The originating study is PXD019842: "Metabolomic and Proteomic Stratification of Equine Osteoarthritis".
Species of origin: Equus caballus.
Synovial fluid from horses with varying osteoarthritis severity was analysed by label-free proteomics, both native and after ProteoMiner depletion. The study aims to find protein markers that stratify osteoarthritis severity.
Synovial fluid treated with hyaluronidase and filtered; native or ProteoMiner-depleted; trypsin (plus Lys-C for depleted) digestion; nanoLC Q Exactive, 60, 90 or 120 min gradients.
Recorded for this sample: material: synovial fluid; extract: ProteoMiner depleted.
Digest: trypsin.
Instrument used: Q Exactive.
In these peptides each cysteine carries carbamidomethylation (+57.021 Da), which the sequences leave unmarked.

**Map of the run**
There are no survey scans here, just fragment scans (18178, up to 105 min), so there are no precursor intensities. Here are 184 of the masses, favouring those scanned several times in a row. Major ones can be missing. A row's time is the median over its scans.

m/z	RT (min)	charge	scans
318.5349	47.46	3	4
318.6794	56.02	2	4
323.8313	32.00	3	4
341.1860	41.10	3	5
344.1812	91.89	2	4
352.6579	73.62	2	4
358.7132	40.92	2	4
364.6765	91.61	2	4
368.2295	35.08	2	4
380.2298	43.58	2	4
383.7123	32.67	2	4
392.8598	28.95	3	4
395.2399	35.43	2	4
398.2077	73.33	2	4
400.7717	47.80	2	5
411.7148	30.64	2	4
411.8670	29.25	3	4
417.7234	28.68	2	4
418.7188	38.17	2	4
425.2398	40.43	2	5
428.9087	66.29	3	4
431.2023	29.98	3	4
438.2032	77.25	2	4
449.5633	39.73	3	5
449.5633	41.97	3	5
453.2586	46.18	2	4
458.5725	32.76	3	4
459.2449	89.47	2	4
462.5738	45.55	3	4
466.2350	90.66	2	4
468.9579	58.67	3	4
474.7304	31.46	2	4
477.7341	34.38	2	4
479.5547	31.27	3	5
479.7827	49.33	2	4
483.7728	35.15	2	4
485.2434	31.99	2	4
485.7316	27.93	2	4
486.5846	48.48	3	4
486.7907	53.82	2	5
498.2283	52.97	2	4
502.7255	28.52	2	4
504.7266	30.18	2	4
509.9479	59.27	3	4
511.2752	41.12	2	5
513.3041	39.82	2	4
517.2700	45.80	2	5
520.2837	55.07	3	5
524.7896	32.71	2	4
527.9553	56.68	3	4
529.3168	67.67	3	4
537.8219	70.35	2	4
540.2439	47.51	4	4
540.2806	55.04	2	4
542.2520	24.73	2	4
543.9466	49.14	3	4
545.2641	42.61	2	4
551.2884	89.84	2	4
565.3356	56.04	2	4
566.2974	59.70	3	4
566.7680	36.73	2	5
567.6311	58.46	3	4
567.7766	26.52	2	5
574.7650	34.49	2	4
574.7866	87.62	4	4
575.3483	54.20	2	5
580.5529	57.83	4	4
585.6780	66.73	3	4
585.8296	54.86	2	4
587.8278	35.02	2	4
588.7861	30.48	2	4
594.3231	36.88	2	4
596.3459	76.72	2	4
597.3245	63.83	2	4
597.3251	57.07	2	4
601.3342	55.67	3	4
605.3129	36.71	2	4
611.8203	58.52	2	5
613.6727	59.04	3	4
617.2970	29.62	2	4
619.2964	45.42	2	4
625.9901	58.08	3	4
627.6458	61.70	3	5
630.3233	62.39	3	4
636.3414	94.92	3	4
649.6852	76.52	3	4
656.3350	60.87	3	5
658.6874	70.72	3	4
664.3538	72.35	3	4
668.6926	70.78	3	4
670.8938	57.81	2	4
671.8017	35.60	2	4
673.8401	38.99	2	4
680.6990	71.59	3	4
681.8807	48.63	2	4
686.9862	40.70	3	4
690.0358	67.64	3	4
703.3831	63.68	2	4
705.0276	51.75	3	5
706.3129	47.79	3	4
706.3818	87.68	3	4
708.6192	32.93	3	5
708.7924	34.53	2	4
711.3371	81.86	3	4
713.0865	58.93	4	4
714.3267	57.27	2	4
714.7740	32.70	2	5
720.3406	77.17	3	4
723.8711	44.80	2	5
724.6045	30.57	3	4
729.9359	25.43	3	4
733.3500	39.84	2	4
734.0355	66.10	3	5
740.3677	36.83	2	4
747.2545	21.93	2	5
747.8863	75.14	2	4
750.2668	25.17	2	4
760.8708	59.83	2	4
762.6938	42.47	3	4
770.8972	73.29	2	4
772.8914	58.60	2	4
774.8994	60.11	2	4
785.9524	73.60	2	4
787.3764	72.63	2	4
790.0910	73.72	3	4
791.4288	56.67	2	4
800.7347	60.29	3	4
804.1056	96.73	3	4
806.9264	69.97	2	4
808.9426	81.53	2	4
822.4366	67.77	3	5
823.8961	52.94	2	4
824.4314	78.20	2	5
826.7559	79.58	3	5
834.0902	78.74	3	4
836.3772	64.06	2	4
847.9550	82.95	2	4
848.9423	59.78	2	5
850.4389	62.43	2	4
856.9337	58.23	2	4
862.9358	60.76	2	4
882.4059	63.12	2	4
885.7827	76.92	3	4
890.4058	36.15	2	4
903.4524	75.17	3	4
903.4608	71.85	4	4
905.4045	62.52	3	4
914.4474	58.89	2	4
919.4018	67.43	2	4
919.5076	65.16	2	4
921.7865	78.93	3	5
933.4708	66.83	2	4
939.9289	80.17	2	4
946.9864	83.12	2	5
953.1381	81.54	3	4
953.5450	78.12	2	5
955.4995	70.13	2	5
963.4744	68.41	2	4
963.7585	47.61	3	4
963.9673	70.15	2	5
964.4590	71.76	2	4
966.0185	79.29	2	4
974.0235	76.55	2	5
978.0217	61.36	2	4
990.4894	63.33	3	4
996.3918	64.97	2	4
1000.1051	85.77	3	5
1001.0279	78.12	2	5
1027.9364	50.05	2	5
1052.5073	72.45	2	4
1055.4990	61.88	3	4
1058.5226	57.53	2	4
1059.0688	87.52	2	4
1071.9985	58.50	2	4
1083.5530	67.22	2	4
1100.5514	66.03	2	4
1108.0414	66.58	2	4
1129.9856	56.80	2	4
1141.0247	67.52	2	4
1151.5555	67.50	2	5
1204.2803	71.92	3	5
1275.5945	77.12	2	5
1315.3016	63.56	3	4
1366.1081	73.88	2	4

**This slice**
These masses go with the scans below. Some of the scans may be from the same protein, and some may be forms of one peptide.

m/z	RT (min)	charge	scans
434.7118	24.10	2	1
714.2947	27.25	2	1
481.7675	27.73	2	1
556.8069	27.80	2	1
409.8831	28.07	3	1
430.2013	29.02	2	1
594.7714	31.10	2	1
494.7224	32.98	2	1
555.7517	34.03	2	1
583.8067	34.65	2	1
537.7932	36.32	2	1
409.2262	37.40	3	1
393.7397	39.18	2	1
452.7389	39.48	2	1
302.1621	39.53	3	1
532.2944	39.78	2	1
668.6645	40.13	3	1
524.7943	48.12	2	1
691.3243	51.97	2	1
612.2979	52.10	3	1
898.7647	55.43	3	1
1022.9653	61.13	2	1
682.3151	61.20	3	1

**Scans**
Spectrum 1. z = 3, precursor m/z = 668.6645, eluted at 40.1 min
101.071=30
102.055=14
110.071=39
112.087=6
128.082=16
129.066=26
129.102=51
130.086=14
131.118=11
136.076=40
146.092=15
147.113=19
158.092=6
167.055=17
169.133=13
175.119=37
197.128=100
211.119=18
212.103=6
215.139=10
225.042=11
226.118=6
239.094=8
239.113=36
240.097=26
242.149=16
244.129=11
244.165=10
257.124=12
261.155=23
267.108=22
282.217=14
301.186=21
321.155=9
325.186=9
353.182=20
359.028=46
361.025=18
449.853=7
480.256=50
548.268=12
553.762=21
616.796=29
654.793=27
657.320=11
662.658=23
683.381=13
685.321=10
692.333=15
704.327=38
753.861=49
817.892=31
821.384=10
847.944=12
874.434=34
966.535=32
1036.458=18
Peak identities: 175.12 (y1 +R), 480.26 (y4 +AAY), 692.33 (y6 +PD), 821.38 (y7 +E), 553.76 (y9²⁺ +RE), 654.79 (y11²⁺ +SD), 704.33 (y12²⁺ +V), 753.86 (y13²⁺ +V), 817.89 (y14²⁺ +Q), 874.43 (y15²⁺ +L), 257.12 (b2 +QQ), 158.09 (y1-NH3), 321.16 (y2-NH3), 239.11 (b2-H2O), 240.10 (b2-NH3), 353.18 (b3-NH3), 101.07 (a1), 662.66 (precursor-H2O³⁺), 242.15 (int. QL), 102.06 (imm E), 112.09 (imm R-NH3), 136.08 (imm Y)
Top candidate: QQLQVVSDREEPDAAYR
Confidence: secure, 99%
From: Chondroitin sulfate proteoglycan 4 (CSPG4, F6T201)

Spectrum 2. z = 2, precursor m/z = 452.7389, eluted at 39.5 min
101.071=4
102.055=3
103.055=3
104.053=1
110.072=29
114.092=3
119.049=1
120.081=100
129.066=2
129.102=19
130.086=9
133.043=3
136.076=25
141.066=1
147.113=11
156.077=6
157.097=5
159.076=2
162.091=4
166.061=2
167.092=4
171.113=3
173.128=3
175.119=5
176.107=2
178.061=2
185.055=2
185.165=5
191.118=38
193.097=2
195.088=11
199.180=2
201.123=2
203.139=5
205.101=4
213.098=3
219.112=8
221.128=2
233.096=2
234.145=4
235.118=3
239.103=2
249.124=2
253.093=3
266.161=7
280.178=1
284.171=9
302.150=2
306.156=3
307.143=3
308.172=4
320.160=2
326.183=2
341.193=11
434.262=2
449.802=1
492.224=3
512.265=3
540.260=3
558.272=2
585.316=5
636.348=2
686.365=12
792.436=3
Peak identities: 147.11 (y1 +K), 284.17 (y2 +H), 341.19 (y3 +G), 585.32 (y5 +MI), 686.37 (y6 +T), 219.11 (b2 +AF), 320.16 (b3 +T), 129.10 (y1-H2O), 130.09 (y1-NH3), 266.16 (y2-H2O), 302.15 (b3-H2O), 191.12 (a2), 167.09 (int. GH-CO), 171.11 (int. IG), 195.09 (int. GH), 205.10 (int. TM-CO), 221.13 (int. FT-CO), 233.10 (int. TM), 249.12 (int. FT), 308.17 (int. IGH), 104.05 (imm M), 110.07 (imm H), 120.08 (imm F)
Top candidate: AFTMIGHK
Confidence: secure, 98%
From: Complement factor H (CFH, F7E3H8)

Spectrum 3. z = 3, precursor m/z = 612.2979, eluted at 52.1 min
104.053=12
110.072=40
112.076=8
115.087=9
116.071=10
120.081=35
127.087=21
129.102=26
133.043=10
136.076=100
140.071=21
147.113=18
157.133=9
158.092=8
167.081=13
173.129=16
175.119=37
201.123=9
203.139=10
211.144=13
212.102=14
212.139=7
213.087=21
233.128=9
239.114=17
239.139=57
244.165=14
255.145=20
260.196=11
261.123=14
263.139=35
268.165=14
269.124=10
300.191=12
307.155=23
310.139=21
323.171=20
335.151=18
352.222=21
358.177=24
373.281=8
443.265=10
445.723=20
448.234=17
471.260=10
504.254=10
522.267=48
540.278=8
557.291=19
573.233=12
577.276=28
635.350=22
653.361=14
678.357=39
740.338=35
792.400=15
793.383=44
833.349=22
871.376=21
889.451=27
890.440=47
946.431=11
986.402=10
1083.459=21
Peak identities: 175.12 (y1 +R), 522.27 (y4 +YSP), 678.36 (y6 +GV), 792.40 (y7 +N), 889.45 (y8 +P), 201.12 (b2 +VT), 573.23 (b5 +CDP), 833.35 (b7 +PY), 946.43 (b8 +I), 158.09 (y1-NH3), 255.15 (y2-NH3), 504.25 (y4-H2O), 173.13 (a2), 269.12 (int. PNG), 310.14 (int. DPP), 358.18 (int. PPY), 471.26 (int. PPYI), 133.04 (imm C(cam)), 136.08 (imm Y)
Top candidate: VTCDPPYIPNGVYSPR
Confidence: secure, 99%
From: Complement factor H (CFH, F7E3H8)

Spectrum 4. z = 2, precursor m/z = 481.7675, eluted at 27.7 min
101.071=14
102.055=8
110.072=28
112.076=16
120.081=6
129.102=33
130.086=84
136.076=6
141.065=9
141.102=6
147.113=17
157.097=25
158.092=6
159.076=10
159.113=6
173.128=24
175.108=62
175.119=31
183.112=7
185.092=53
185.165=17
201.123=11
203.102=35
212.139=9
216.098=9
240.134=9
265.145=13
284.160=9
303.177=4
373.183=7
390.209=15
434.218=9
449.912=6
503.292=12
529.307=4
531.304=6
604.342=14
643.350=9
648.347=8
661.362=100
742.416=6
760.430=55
Peak identities: 175.12 (y1 +R), 303.18 (y2 +Q), 390.21 (y3 +S), 503.29 (y4 +L), 604.34 (y5 +T), 661.36 (y6 +G), 760.43 (y7 +V), 203.10 (b2 +TT), 158.09 (y1-NH3), 373.18 (y3-NH3), 643.35 (y6-H2O), 742.42 (y7-H2O), 185.09 (b2-H2O), 284.16 (b3-H2O), 175.11 (a2), 129.10 (int. VG-CO), 141.07 (int. GT-H2O), 157.10 (int. VG), 159.08 (int. GT), 173.13 (int. TV-CO), 183.11 (int. TV-H2O), 201.12 (int. TV), 216.10 (int. SQ), 101.07 (imm Q)
Top candidate: TTVGTLSQR
Confidence: secure, 99%
From: 26S proteasome non-ATPase regulatory subunit 7 (PSMD7, F7C9D8)

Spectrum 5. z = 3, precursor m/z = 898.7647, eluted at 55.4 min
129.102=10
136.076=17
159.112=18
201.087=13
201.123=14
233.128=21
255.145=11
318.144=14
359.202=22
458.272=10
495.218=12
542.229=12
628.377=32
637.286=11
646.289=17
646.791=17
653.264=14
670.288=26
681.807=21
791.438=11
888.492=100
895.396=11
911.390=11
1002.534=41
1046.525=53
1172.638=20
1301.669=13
Peak identities: 359.20 (y3 +SPR), 458.27 (y4 +V), 628.38 (y6 +GL), 791.44 (y7 +Y), 888.49 (y8 +P), 1002.53 (y9 +N), 1172.64 (y11 +GL), 1301.67 (y12 +E), 542.23 (b8), 670.29 (b9 +Q), 895.40 (b11 +PQ), 255.15 (y2-NH3), 653.26 (b9-NH3), 201.09 (int. AE), 318.14 (int. PYG), 495.22 (int. PQGPD), 136.08 (imm Y)
Top candidate: AGGGGAGNQPQGPDASAEGLNPYGLVSPR
Confidence: probable, 90%
From: FERM domain containing kindlin 3 (FERMT3, A0A5F5PTW4)

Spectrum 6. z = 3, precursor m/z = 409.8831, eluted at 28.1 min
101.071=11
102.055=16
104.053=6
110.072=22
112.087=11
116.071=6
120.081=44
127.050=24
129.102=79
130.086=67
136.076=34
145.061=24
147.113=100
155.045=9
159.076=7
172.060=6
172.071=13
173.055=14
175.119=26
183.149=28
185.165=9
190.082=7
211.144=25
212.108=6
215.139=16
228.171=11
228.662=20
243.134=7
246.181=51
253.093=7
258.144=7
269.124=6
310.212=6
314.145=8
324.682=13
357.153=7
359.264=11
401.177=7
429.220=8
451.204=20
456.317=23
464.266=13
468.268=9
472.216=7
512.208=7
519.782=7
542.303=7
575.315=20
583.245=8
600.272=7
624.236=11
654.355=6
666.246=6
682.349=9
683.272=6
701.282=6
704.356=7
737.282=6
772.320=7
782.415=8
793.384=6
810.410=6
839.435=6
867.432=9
Peak identities: 147.11 (y1 +K), 246.18 (y2 +V), 359.26 (y3 +I), 456.32 (y4 +P), 228.66 (y4²⁺), 464.27 (y8²⁺), 173.06 (b2 +DG), 701.28 (b6), 772.32 (b7 +A), 129.10 (y1-H2O), 130.09 (y1-NH3), 228.17 (y2-H2O), 519.78 (y9-NH3²⁺), 155.05 (b2-H2O), 683.27 (b6-H2O), 145.06 (a2), 310.21 (int. PIV), 401.18 (int. ERD), 472.22 (int. ERDA), 101.07 (imm Q), 102.06 (imm E), 112.09 (imm R-NH3)
Top candidate: DGQERDAPIVK
Confidence: secure, 99%
From: Fibronectin (FN1, Q28377)

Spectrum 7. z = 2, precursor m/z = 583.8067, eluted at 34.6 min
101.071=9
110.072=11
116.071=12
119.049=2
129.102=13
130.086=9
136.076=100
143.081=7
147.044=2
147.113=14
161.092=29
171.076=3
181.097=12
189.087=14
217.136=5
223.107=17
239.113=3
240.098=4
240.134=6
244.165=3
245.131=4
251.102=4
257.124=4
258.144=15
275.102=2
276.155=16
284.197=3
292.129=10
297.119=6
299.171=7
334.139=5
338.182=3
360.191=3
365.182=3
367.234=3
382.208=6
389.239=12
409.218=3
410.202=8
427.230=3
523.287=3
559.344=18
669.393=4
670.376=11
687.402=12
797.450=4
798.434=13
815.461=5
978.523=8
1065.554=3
Peak identities: 147.11 (y1 +K), 276.16 (y2 +E), 389.24 (y3 +I), 559.34 (y5 +GL), 687.40 (y6 +Q), 815.46 (y7 +Q), 978.52 (y8 +Y), 1065.55 (y9 +S), 189.09 (b2 +TS), 129.10 (y1-H2O), 130.09 (y1-NH3), 258.14 (y2-H2O), 669.39 (y6-H2O), 670.38 (y6-NH3), 797.45 (y7-H2O), 798.43 (y7-NH3), 171.08 (b2-H2O), 334.14 (b3-H2O), 161.09 (a2), 223.11 (int. SY-CO), 251.10 (int. SY), 257.12 (int. QQ), 284.20 (int. GLI), 292.13 (int. YQ), 299.17 (int. QGL), 427.23 (int. QQGL), 101.07 (imm Q), 136.08 (imm Y)
Top candidate: TSYQQGLIEK
Confidence: secure, 99%
From: Uncharacterized protein (A0A3Q2GVX6)

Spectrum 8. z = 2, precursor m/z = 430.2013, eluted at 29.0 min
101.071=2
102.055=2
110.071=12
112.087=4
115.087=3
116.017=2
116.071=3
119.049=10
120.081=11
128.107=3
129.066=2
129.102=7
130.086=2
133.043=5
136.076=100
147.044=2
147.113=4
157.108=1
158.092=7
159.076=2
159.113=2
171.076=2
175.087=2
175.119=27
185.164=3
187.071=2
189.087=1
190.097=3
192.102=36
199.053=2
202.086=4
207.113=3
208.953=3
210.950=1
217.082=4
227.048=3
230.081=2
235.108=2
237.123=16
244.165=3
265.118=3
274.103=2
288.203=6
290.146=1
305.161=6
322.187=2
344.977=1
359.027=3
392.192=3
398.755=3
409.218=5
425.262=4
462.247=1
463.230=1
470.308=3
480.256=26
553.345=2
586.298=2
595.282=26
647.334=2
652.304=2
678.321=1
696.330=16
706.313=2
Peak identities: 175.12 (y1 +R), 322.19 (y2 +F), 409.22 (y3 +S), 480.26 (y4 +A), 595.28 (y5 +D), 696.33 (y6 +T), 265.12 (b2 +YT), 157.11 (y1-H2O), 158.09 (y1-NH3), 305.16 (y2-NH3), 392.19 (y3-NH3), 462.25 (y4-H2O), 463.23 (y4-NH3), 678.32 (y6-H2O), 237.12 (a2), 159.08 (int. AS), 187.07 (int. DA), 189.09 (int. TD-CO), 207.11 (int. SF-CO), 217.08 (int. TD), 235.11 (int. SF), 274.10 (int. DAS), 112.09 (imm R-NH3), 120.08 (imm F), 136.08 (imm Y)
Top candidate: YTDASFR
Confidence: secure, 99%
From: Ceruloplasmin (CP, F6PQ46)

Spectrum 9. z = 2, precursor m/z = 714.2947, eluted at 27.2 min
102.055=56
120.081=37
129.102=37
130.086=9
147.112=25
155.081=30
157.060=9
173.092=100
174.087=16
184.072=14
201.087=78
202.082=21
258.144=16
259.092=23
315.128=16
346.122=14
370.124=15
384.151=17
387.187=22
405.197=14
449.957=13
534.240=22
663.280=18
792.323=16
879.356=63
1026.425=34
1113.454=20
Peak identities: 147.11 (y1 +K), 405.20 (y3 +EE), 534.24 (y4 +E), 663.28 (y5 +E), 792.32 (y6 +E), 879.36 (y7 +S), 1026.43 (y8 +F), 1113.45 (y9 +S), 201.09 (b2 +AE), 315.13 (b3 +N), 129.10 (y1-H2O), 130.09 (y1-NH3), 258.14 (y2-H2O), 387.19 (y3-H2O), 384.15 (b4-H2O), 173.09 (a2), 174.09 (int. NS-CO), 184.07 (int. NS-H2O), 202.08 (int. NS), 259.09 (int. EE), 346.12 (int. SEE), 102.06 (imm E), 120.08 (imm F)
Top candidate: AENSFSEEEEEK
Confidence: secure, 99%
From: COMM domain containing 10 (COMMD10, A0A9L0SZ72)

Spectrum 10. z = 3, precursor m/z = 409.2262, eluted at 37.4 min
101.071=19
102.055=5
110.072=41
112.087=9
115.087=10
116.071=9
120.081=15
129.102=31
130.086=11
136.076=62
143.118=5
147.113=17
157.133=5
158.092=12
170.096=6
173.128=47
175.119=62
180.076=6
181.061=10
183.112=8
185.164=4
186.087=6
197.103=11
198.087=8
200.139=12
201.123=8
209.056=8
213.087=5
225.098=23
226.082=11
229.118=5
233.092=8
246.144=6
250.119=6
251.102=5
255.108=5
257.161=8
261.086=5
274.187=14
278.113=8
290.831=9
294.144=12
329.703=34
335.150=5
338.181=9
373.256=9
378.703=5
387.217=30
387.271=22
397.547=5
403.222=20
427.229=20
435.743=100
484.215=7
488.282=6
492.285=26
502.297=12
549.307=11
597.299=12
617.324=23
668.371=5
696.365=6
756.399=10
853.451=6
Peak identities: 175.12 (y1 +R), 274.19 (y2 +V), 387.27 (y3 +L), 502.30 (y4 +D), 329.70 (y5²⁺ +R), 387.22 (y6²⁺ +D), 435.74 (y7²⁺ +P), 290.83 (y7³⁺), 492.29 (y8²⁺ +L), 549.31 (y9²⁺ +N), 158.09 (y1-NH3), 257.16 (y2-NH3), 756.40 (y6-NH3), 378.70 (y6-NH3²⁺), 853.45 (y7-NH3), 427.23 (y7-NH3²⁺), 225.10 (b2-H2O), 226.08 (b2-NH3), 338.18 (b3-H2O), 101.07 (a1), 403.22 (precursor-H2O³⁺), 201.12 (int. DL-CO), 213.09 (int. PD), 229.12 (int. DL), 484.22 (int. PDRD), 597.30 (int. PDRDL), 696.37 (int. PDRDLV), 112.09 (imm R-NH3)
Top candidate: QNLPDRDLVR
Confidence: secure, 99%
From: Uncharacterized protein (A0A3Q2GVX6)

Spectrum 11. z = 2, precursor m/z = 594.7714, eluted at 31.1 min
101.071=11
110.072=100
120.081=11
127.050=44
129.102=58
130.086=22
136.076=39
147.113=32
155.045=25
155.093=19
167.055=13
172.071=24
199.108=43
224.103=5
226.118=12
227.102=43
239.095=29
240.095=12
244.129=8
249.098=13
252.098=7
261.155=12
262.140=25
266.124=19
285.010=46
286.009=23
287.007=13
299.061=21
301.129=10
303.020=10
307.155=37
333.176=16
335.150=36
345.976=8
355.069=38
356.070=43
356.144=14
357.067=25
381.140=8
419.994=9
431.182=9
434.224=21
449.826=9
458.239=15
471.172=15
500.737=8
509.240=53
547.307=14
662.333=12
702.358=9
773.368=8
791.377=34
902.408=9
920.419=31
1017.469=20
Peak identities: 147.11 (y1 +K), 262.14 (y2 +D), 333.18 (y3 +A), 434.22 (y4 +T), 547.31 (y5 +L), 662.33 (y6 +D), 791.38 (y7 +E), 920.42 (y8 +E), 1017.47 (y9 +P), 509.24 (y9²⁺), 172.07 (b2 +GN), 129.10 (y1-H2O), 130.09 (y1-NH3), 244.13 (y2-H2O), 773.37 (y7-H2O), 902.41 (y8-H2O), 155.05 (b2-NH3), 252.10 (b3-NH3), 381.14 (b4-NH3), 356.14 (int. PEE), 471.17 (int. PEED)
Top candidate: GNPEEDLTADK
Confidence: secure, 99%
From: Macrophage-capping protein (CAPG, A0A3Q2H7R9)

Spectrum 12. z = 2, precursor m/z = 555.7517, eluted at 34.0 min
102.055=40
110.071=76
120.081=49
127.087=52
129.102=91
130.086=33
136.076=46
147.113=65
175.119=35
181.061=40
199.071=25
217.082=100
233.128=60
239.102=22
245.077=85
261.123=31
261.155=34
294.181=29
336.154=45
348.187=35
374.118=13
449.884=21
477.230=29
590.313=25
Peak identities: 147.11 (y1 +K), 261.16 (y2 +N), 348.19 (y3 +S), 477.23 (y4 +E), 590.31 (y5 +I), 245.08 (b2 +DE), 374.12 (b3 +E), 129.10 (y1-H2O), 130.09 (y1-NH3), 217.08 (a2), 102.06 (imm E), 120.08 (imm F)
Top candidate: DEEFIESNK
Confidence: secure, 99%
From: Ceruloplasmin (CP, F6PQ46)

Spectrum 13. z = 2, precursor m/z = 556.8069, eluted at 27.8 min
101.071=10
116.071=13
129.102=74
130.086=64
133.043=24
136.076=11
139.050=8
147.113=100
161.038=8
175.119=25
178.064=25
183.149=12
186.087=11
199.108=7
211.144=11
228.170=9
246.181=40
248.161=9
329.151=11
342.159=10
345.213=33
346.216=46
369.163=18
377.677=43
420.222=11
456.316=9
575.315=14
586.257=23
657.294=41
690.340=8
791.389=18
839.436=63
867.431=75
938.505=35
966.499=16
Compared with scan 6, the neutral mass is about 115.03 Da lighter. Recurring here: that scan's y1, y2 and y4. Moved by the same mass: scan 6's b6 to 586.26 (b5 here), b7 to 657.29 (b6 here).
Peak identities: 147.11 (y1 +K), 246.18 (y2 +V), 456.32 (y4 +PI), 186.09 (b2 +GQ), 586.26 (b5 +ERD), 657.29 (b6 +A), 329.15 (b6²⁺), 377.68 (b7²⁺ +P), 867.43 (b8 +I), 966.50 (b9 +V), 129.10 (y1-H2O), 130.09 (y1-NH3), 228.17 (y2-H2O), 369.16 (b7-NH3²⁺), 839.44 (a8), 938.51 (a9), 183.15 (int. PI-CO), 211.14 (int. PI), 101.07 (imm Q)
Top candidate: GQERDAPIVK
Confidence: secure, 99%
From: Fibronectin (FN1, Q28377)

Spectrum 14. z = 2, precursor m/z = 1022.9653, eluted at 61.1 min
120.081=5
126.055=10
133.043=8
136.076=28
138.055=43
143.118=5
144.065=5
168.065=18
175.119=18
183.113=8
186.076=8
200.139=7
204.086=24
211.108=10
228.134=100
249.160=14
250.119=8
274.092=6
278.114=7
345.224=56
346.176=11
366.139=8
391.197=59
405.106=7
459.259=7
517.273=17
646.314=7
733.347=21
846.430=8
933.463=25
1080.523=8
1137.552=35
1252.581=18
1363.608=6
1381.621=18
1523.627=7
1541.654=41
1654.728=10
Peak identities: 175.12 (y1 +R), 345.22 (y3 +GI), 517.27 (y5 +GD), 646.31 (y6 +E), 733.35 (y7 +S), 846.43 (y8 +L), 933.46 (y9 +S), 1080.52 (y10 +F), 1137.55 (y11 +G), 1252.58 (y12 +D), 1381.62 (y13 +E), 1541.65 (y14 +C), 1654.73 (y15 +I), 228.13 (b2 +LN), 391.20 (b3 +Y), 1363.61 (y13-H2O), 211.11 (b2-NH3), 200.14 (a2), 250.12 (int. NY-CO), 278.11 (int. NY), 405.11 (int. CED), 120.08 (imm F), 133.04 (imm C(cam)), 136.08 (imm Y)
Top candidate: LNYICEDGFSLSEGDGIR
Confidence: secure, 99%
From: Complement factor H (CFH, F7E3H8)

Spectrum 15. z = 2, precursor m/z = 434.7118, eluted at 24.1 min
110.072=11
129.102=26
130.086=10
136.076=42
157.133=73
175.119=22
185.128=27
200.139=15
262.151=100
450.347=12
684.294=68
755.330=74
Peak identities: 175.12 (y1 +R), 262.15 (y2 +S), 684.29 (y6), 755.33 (y7 +A), 185.13 (b2 +IA), 157.13 (a2), 136.08 (imm Y)
Top candidate: IAGSYDSR
Confidence: secure, 99%
From: Protein diaphanous homolog 1 (DIAPH1, F6Y6I7)

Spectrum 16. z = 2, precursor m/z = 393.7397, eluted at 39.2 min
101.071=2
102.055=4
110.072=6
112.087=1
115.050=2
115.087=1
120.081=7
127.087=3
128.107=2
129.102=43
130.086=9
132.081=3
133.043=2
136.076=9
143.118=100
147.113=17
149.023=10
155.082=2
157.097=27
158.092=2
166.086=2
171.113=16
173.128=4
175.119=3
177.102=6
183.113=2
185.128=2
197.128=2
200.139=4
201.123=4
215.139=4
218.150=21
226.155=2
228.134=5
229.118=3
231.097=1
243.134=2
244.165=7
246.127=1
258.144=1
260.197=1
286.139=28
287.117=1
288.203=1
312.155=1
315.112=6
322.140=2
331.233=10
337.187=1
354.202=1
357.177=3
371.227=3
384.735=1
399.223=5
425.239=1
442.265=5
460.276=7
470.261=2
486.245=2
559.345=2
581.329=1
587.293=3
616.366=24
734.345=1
Peak identities: 147.11 (y1 +K), 218.15 (y2 +A), 331.23 (y3 +I), 460.28 (y4 +E), 559.35 (y5 +V), 616.37 (y6 +G), 171.11 (b2 +GL), 228.13 (b3 +G), 129.10 (y1-H2O), 130.09 (y1-NH3), 201.12 (y2-NH3), 442.27 (y4-H2O), 143.12 (a2), 200.14 (a3), 384.74 (precursor-H2O²⁺), 157.10 (int. GV), 185.13 (int. IA), 215.14 (int. EI-CO), 229.12 (int. VE), 243.13 (int. EI), 286.14 (int. GVE), 399.22 (int. LGVE), 102.06 (imm E)
Top candidate: GLGVEIAK
Confidence: secure, 98%
From: Ubiquitin-like modifier-activating enzyme 1 (UBA1, A0A9L0SGW6)

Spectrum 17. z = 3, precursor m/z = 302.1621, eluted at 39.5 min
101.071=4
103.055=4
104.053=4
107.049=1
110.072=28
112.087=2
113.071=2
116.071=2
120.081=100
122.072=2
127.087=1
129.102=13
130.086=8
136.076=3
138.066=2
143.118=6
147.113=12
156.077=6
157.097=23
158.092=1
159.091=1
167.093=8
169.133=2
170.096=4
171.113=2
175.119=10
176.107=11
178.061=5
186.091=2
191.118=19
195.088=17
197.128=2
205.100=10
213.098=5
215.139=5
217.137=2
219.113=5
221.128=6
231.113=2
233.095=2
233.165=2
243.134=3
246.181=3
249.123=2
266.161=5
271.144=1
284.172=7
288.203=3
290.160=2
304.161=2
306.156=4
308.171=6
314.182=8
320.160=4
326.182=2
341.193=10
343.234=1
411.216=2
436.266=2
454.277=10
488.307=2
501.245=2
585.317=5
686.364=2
Same neutral mass as scan 2, in a different charge state and at about the same time. Recurring here: that scan's b2, b3, y1, y2, y3, y5 and y6.
Peak identities: 147.11 (y1 +K), 284.17 (y2 +H), 341.19 (y3 +G), 454.28 (y4 +I), 585.32 (y5 +M), 686.36 (y6 +T), 219.11 (b2 +AF), 320.16 (b3 +T), 129.10 (y1-H2O), 130.09 (y1-NH3), 266.16 (y2-H2O), 436.27 (y4-H2O), 191.12 (a2), 143.12 (int. IG-CO), 167.09 (int. GH-CO), 171.11 (int. IG), 195.09 (int. GH), 205.10 (int. TM-CO), 221.13 (int. FT-CO), 231.11 (int. FT-H2O), 233.10 (int. TM), 249.12 (int. FT), 308.17 (int. IGH), 104.05 (imm M), 110.07 (imm H), 120.08 (imm F)
Top candidate: AFTMIGHK
Confidence: secure, 99%
From: Complement factor H (CFH, F7E3H8)

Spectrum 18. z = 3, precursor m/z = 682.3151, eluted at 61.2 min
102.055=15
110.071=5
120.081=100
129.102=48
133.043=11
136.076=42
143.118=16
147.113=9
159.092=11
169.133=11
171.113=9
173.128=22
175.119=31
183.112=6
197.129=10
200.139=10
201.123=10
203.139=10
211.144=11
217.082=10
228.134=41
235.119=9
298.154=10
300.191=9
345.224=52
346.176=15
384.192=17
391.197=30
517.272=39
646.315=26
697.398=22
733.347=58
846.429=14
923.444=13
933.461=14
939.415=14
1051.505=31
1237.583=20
The same neutral mass as scan 14, at another charge and at about the same time. The peaks in common include scan 14's b3, y1, y3, y5, y6, y7, y8 and y9.
Peak identities: 175.12 (y1 +R), 345.22 (y3 +GI), 517.27 (y5 +GD), 646.32 (y6 +E), 733.35 (y7 +S), 846.43 (y8 +L), 933.46 (y9 +S), 228.13 (b2 +LN), 391.20 (b3 +Y), 200.14 (a2), 143.12 (int. GI-CO), 171.11 (int. GI), 173.13 (int. SL-CO), 183.11 (int. SL-H2O), 201.12 (int. SL), 217.08 (int. SE), 102.06 (imm E), 120.08 (imm F), 133.04 (imm C(cam)), 136.08 (imm Y)
Top candidate: LNYICEDGFSLSEGDGIR
Confidence: secure, 99%
From: Complement factor H (CFH, F7E3H8)

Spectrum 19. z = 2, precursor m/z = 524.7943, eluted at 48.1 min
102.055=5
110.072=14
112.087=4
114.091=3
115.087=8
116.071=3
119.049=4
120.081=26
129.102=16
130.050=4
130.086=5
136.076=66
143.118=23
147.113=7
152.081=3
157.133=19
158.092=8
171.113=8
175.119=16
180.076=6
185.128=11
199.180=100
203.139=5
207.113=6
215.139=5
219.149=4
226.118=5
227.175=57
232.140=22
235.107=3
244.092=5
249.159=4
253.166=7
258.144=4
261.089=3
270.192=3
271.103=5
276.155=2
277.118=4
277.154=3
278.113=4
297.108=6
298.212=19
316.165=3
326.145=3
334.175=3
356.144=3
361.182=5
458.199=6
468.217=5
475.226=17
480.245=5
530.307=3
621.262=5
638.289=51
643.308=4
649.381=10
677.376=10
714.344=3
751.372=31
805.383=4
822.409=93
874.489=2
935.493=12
Peak identities: 175.12 (y1 +R), 232.14 (y2 +G), 361.18 (y3 +E), 475.23 (y4 +N), 638.29 (y5 +Y), 751.37 (y6 +L), 822.41 (y7 +A), 935.49 (y8 +L), 227.18 (b2 +LL), 298.21 (b3 +A), 158.09 (y1-NH3), 458.20 (y4-NH3), 621.26 (y5-NH3), 805.38 (y7-NH3), 199.18 (a2), 157.13 (int. LA-CO), 185.13 (int. LA), 244.09 (int. NE), 249.16 (int. LY-CO), 277.15 (int. LY), 278.11 (int. YN), 102.06 (imm E), 112.09 (imm R-NH3), 136.08 (imm Y)
Top candidate: LLALYNEGR
Confidence: secure, 99%
From: Synaptic vesicle membrane protein VAT-1 homolog (VAT1, F6XC16)

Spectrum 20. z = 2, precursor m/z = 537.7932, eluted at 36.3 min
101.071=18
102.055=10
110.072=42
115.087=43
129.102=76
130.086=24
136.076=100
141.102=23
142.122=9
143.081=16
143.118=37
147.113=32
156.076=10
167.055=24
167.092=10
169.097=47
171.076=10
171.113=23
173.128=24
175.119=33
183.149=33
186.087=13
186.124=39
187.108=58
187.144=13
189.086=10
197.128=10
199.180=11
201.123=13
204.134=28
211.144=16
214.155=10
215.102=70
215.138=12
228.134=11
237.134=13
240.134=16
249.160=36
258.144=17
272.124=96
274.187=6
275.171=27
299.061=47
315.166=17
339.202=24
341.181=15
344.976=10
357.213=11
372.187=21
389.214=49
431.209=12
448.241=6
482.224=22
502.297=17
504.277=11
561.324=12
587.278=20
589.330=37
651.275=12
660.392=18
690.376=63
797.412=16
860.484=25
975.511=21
Peak identities: 147.11 (y1 +K), 204.13 (y2 +G), 275.17 (y3 +A), 389.21 (y4 +N), 502.30 (y5 +I), 589.33 (y6 +S), 690.38 (y7 +T), 860.48 (y9 +GL), 975.51 (y10 +D), 215.10 (b2 +VD), 272.12 (b3 +G), 129.10 (y1-H2O), 130.09 (y1-NH3), 186.12 (y2-H2O), 258.14 (y3-NH3), 372.19 (y4-NH3), 187.11 (a2), 315.17 (int. SIN)
Top candidate: VDGLTSINAGK
Confidence: secure, 99%
From: C-1-tetrahydrofolate synthase, cytoplasmic (MTHFD1, A0A9L0SVF2)

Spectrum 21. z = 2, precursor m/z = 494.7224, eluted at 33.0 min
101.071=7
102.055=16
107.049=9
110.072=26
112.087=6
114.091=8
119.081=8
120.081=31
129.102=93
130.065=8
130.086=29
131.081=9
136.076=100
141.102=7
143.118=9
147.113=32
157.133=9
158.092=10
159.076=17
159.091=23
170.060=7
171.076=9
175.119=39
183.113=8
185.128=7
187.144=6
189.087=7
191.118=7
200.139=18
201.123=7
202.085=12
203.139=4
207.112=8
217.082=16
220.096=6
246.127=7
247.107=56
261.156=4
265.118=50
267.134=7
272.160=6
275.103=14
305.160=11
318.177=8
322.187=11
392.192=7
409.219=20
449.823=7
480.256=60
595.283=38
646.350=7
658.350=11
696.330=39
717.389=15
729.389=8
Against scan 8, this peptide measures about 129.04 Da heavier. The peaks in common include that scan's y1, y2, y3, y4, y5 and y6.
Peak identities: 175.12 (y1 +R), 322.19 (y2 +F), 409.22 (y3 +S), 480.26 (y4 +A), 595.28 (y5 +D), 696.33 (y6 +T), 158.09 (y1-NH3), 305.16 (y2-NH3), 392.19 (y3-NH3), 275.10 (b2-H2O), 102.06 (a1), 265.12 (a2), 189.09 (int. TD-CO), 217.08 (int. TD), 112.09 (imm R-NH3), 120.08 (imm F), 136.08 (imm Y)
Top candidate: EYTDASFR
Confidence: secure, 99%
From: Ceruloplasmin (CP, F6PQ46)
Further peaks fit a co-eluting peptide: TGIANTLGNK, 2+, precursor 494.78. Ions: 147.11 (y1), 159.08 (b2), 261.16 (y2), 272.16 (b3), 318.18 (y3), 646.35 (y6), 717.39 (y7)

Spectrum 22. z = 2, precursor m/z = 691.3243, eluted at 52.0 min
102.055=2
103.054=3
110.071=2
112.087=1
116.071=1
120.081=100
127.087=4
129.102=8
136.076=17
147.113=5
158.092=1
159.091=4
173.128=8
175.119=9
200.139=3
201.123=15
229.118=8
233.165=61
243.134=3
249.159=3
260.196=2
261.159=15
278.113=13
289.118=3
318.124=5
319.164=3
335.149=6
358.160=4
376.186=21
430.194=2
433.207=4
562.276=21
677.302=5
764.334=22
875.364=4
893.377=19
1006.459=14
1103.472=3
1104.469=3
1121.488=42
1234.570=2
Peak identities: 175.12 (y1 +R), 335.15 (y2 +C), 562.28 (y4 +NL), 677.30 (y5 +D), 764.33 (y6 +S), 893.38 (y7 +E), 1006.46 (y8 +L), 1121.49 (y9 +D), 1234.57 (y10 +I), 261.16 (b2 +FI), 376.19 (b3 +D), 158.09 (y1-NH3), 318.12 (y2-NH3), 875.36 (y7-H2O), 1103.47 (y9-H2O), 1104.47 (y9-NH3), 233.17 (a2), 201.12 (int. ID-CO), 229.12 (int. ID), 243.13 (int. LE), 358.16 (int. DLE), 430.19 (int. SDNL), 102.06 (imm E), 112.09 (imm R-NH3), 120.08 (imm F)
Top candidate: FIDLESDNLCR
Confidence: secure, 99%
From: Procollagen C-endopeptidase enhancer 2 (PCOLCE2, A0A5F5PKQ8)

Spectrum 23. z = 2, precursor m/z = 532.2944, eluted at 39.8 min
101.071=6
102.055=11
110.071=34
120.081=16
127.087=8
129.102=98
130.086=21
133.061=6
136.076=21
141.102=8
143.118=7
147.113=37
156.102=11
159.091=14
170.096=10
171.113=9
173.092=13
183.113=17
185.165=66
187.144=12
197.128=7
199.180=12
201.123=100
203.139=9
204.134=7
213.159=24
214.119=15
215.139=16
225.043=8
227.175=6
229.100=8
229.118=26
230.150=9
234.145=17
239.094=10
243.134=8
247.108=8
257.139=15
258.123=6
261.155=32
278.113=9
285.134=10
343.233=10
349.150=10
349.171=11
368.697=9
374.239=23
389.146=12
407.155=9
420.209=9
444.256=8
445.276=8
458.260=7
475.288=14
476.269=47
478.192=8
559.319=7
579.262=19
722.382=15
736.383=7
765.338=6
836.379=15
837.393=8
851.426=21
Peak identities: 147.11 (y1 +K), 204.13 (y2 +G), 261.16 (y3 +G), 374.24 (y4 +I), 445.28 (y5 +A), 559.32 (y6 +N), 722.38 (y7 +Y), 851.43 (y8 +E), 213.16 (b2 +VL), 129.10 (y1-H2O), 130.09 (y1-NH3), 185.17 (a2), 349.15 (int. YNA), 389.15 (int. EYN-H2O), 407.16 (int. EYN), 478.19 (int. EYNA), 102.06 (imm E), 136.08 (imm Y)
Top candidate: VLEYNAIGGK
Confidence: secure, 99%
From: Farnesyl pyrophosphate synthase (FDPS, A0A3Q2L3W8)

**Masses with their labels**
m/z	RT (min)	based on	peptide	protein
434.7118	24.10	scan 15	IAGSYDSR	DIAPH1
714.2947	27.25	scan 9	AENSFSEEEEEK	COMMD10
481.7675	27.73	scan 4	TTVGTLSQR	PSMD7
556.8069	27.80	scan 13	GQERDAPIVK	FN1
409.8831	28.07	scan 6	DGQERDAPIVK	FN1
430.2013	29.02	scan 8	YTDASFR	Ceruloplasmin (F6PQ46)
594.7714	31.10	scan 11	GNPEEDLTADK	CAPG
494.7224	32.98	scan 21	EYTDASFR	Ceruloplasmin (F6PQ46)
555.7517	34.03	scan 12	DEEFIESNK	Ceruloplasmin (F6PQ46)
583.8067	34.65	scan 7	TSYQQGLIEK	Uncharacterized protein (A0A3Q2GVX6)
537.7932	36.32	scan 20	VDGLTSINAGK	MTHFD1
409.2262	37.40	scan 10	QNLPDRDLVR	Uncharacterized protein (A0A3Q2GVX6)
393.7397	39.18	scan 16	GLGVEIAK	UBA1
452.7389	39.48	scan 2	AFTMIGHK	CFH
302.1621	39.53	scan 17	AFTMIGHK	CFH
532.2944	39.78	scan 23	VLEYNAIGGK	FDPS
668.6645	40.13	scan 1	QQLQVVSDREEPDAAYR	CSPG4
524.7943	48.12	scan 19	LLALYNEGR	VAT1
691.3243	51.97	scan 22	FIDLESDNLCR	PCOLCE2
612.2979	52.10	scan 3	VTCDPPYIPNGVYSPR	CFH
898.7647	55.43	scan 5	AGGGGAGNQPQGPDASAEGLNPYGLVSPR	FERMT3
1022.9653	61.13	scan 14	LNYICEDGFSLSEGDGIR	CFH
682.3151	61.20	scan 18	LNYICEDGFSLSEGDGIR	CFH

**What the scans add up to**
- Scans 2, 3, 14, 17 and 18: 3 peptides of Complement factor H (CFH, F7E3H8). These scans cover residues 273-288, 730-737 and 911-928 of its 1192 residues.
- Scans 6 and 13: 2 peptides of Fibronectin (FN1, Q28377). These scans cover residues 1158-1168 of its 2477 residues.
- Scans 7 and 10: 2 peptides of Uncharacterized protein (A0A3Q2GVX6). These scans cover residues 174-183 and 197-206 of its 346 residues.
- Scans 8, 12 and 21: 3 peptides of Ceruloplasmin (CP, F6PQ46). These scans cover residues 426-433 and 947-955 of its 1066 residues.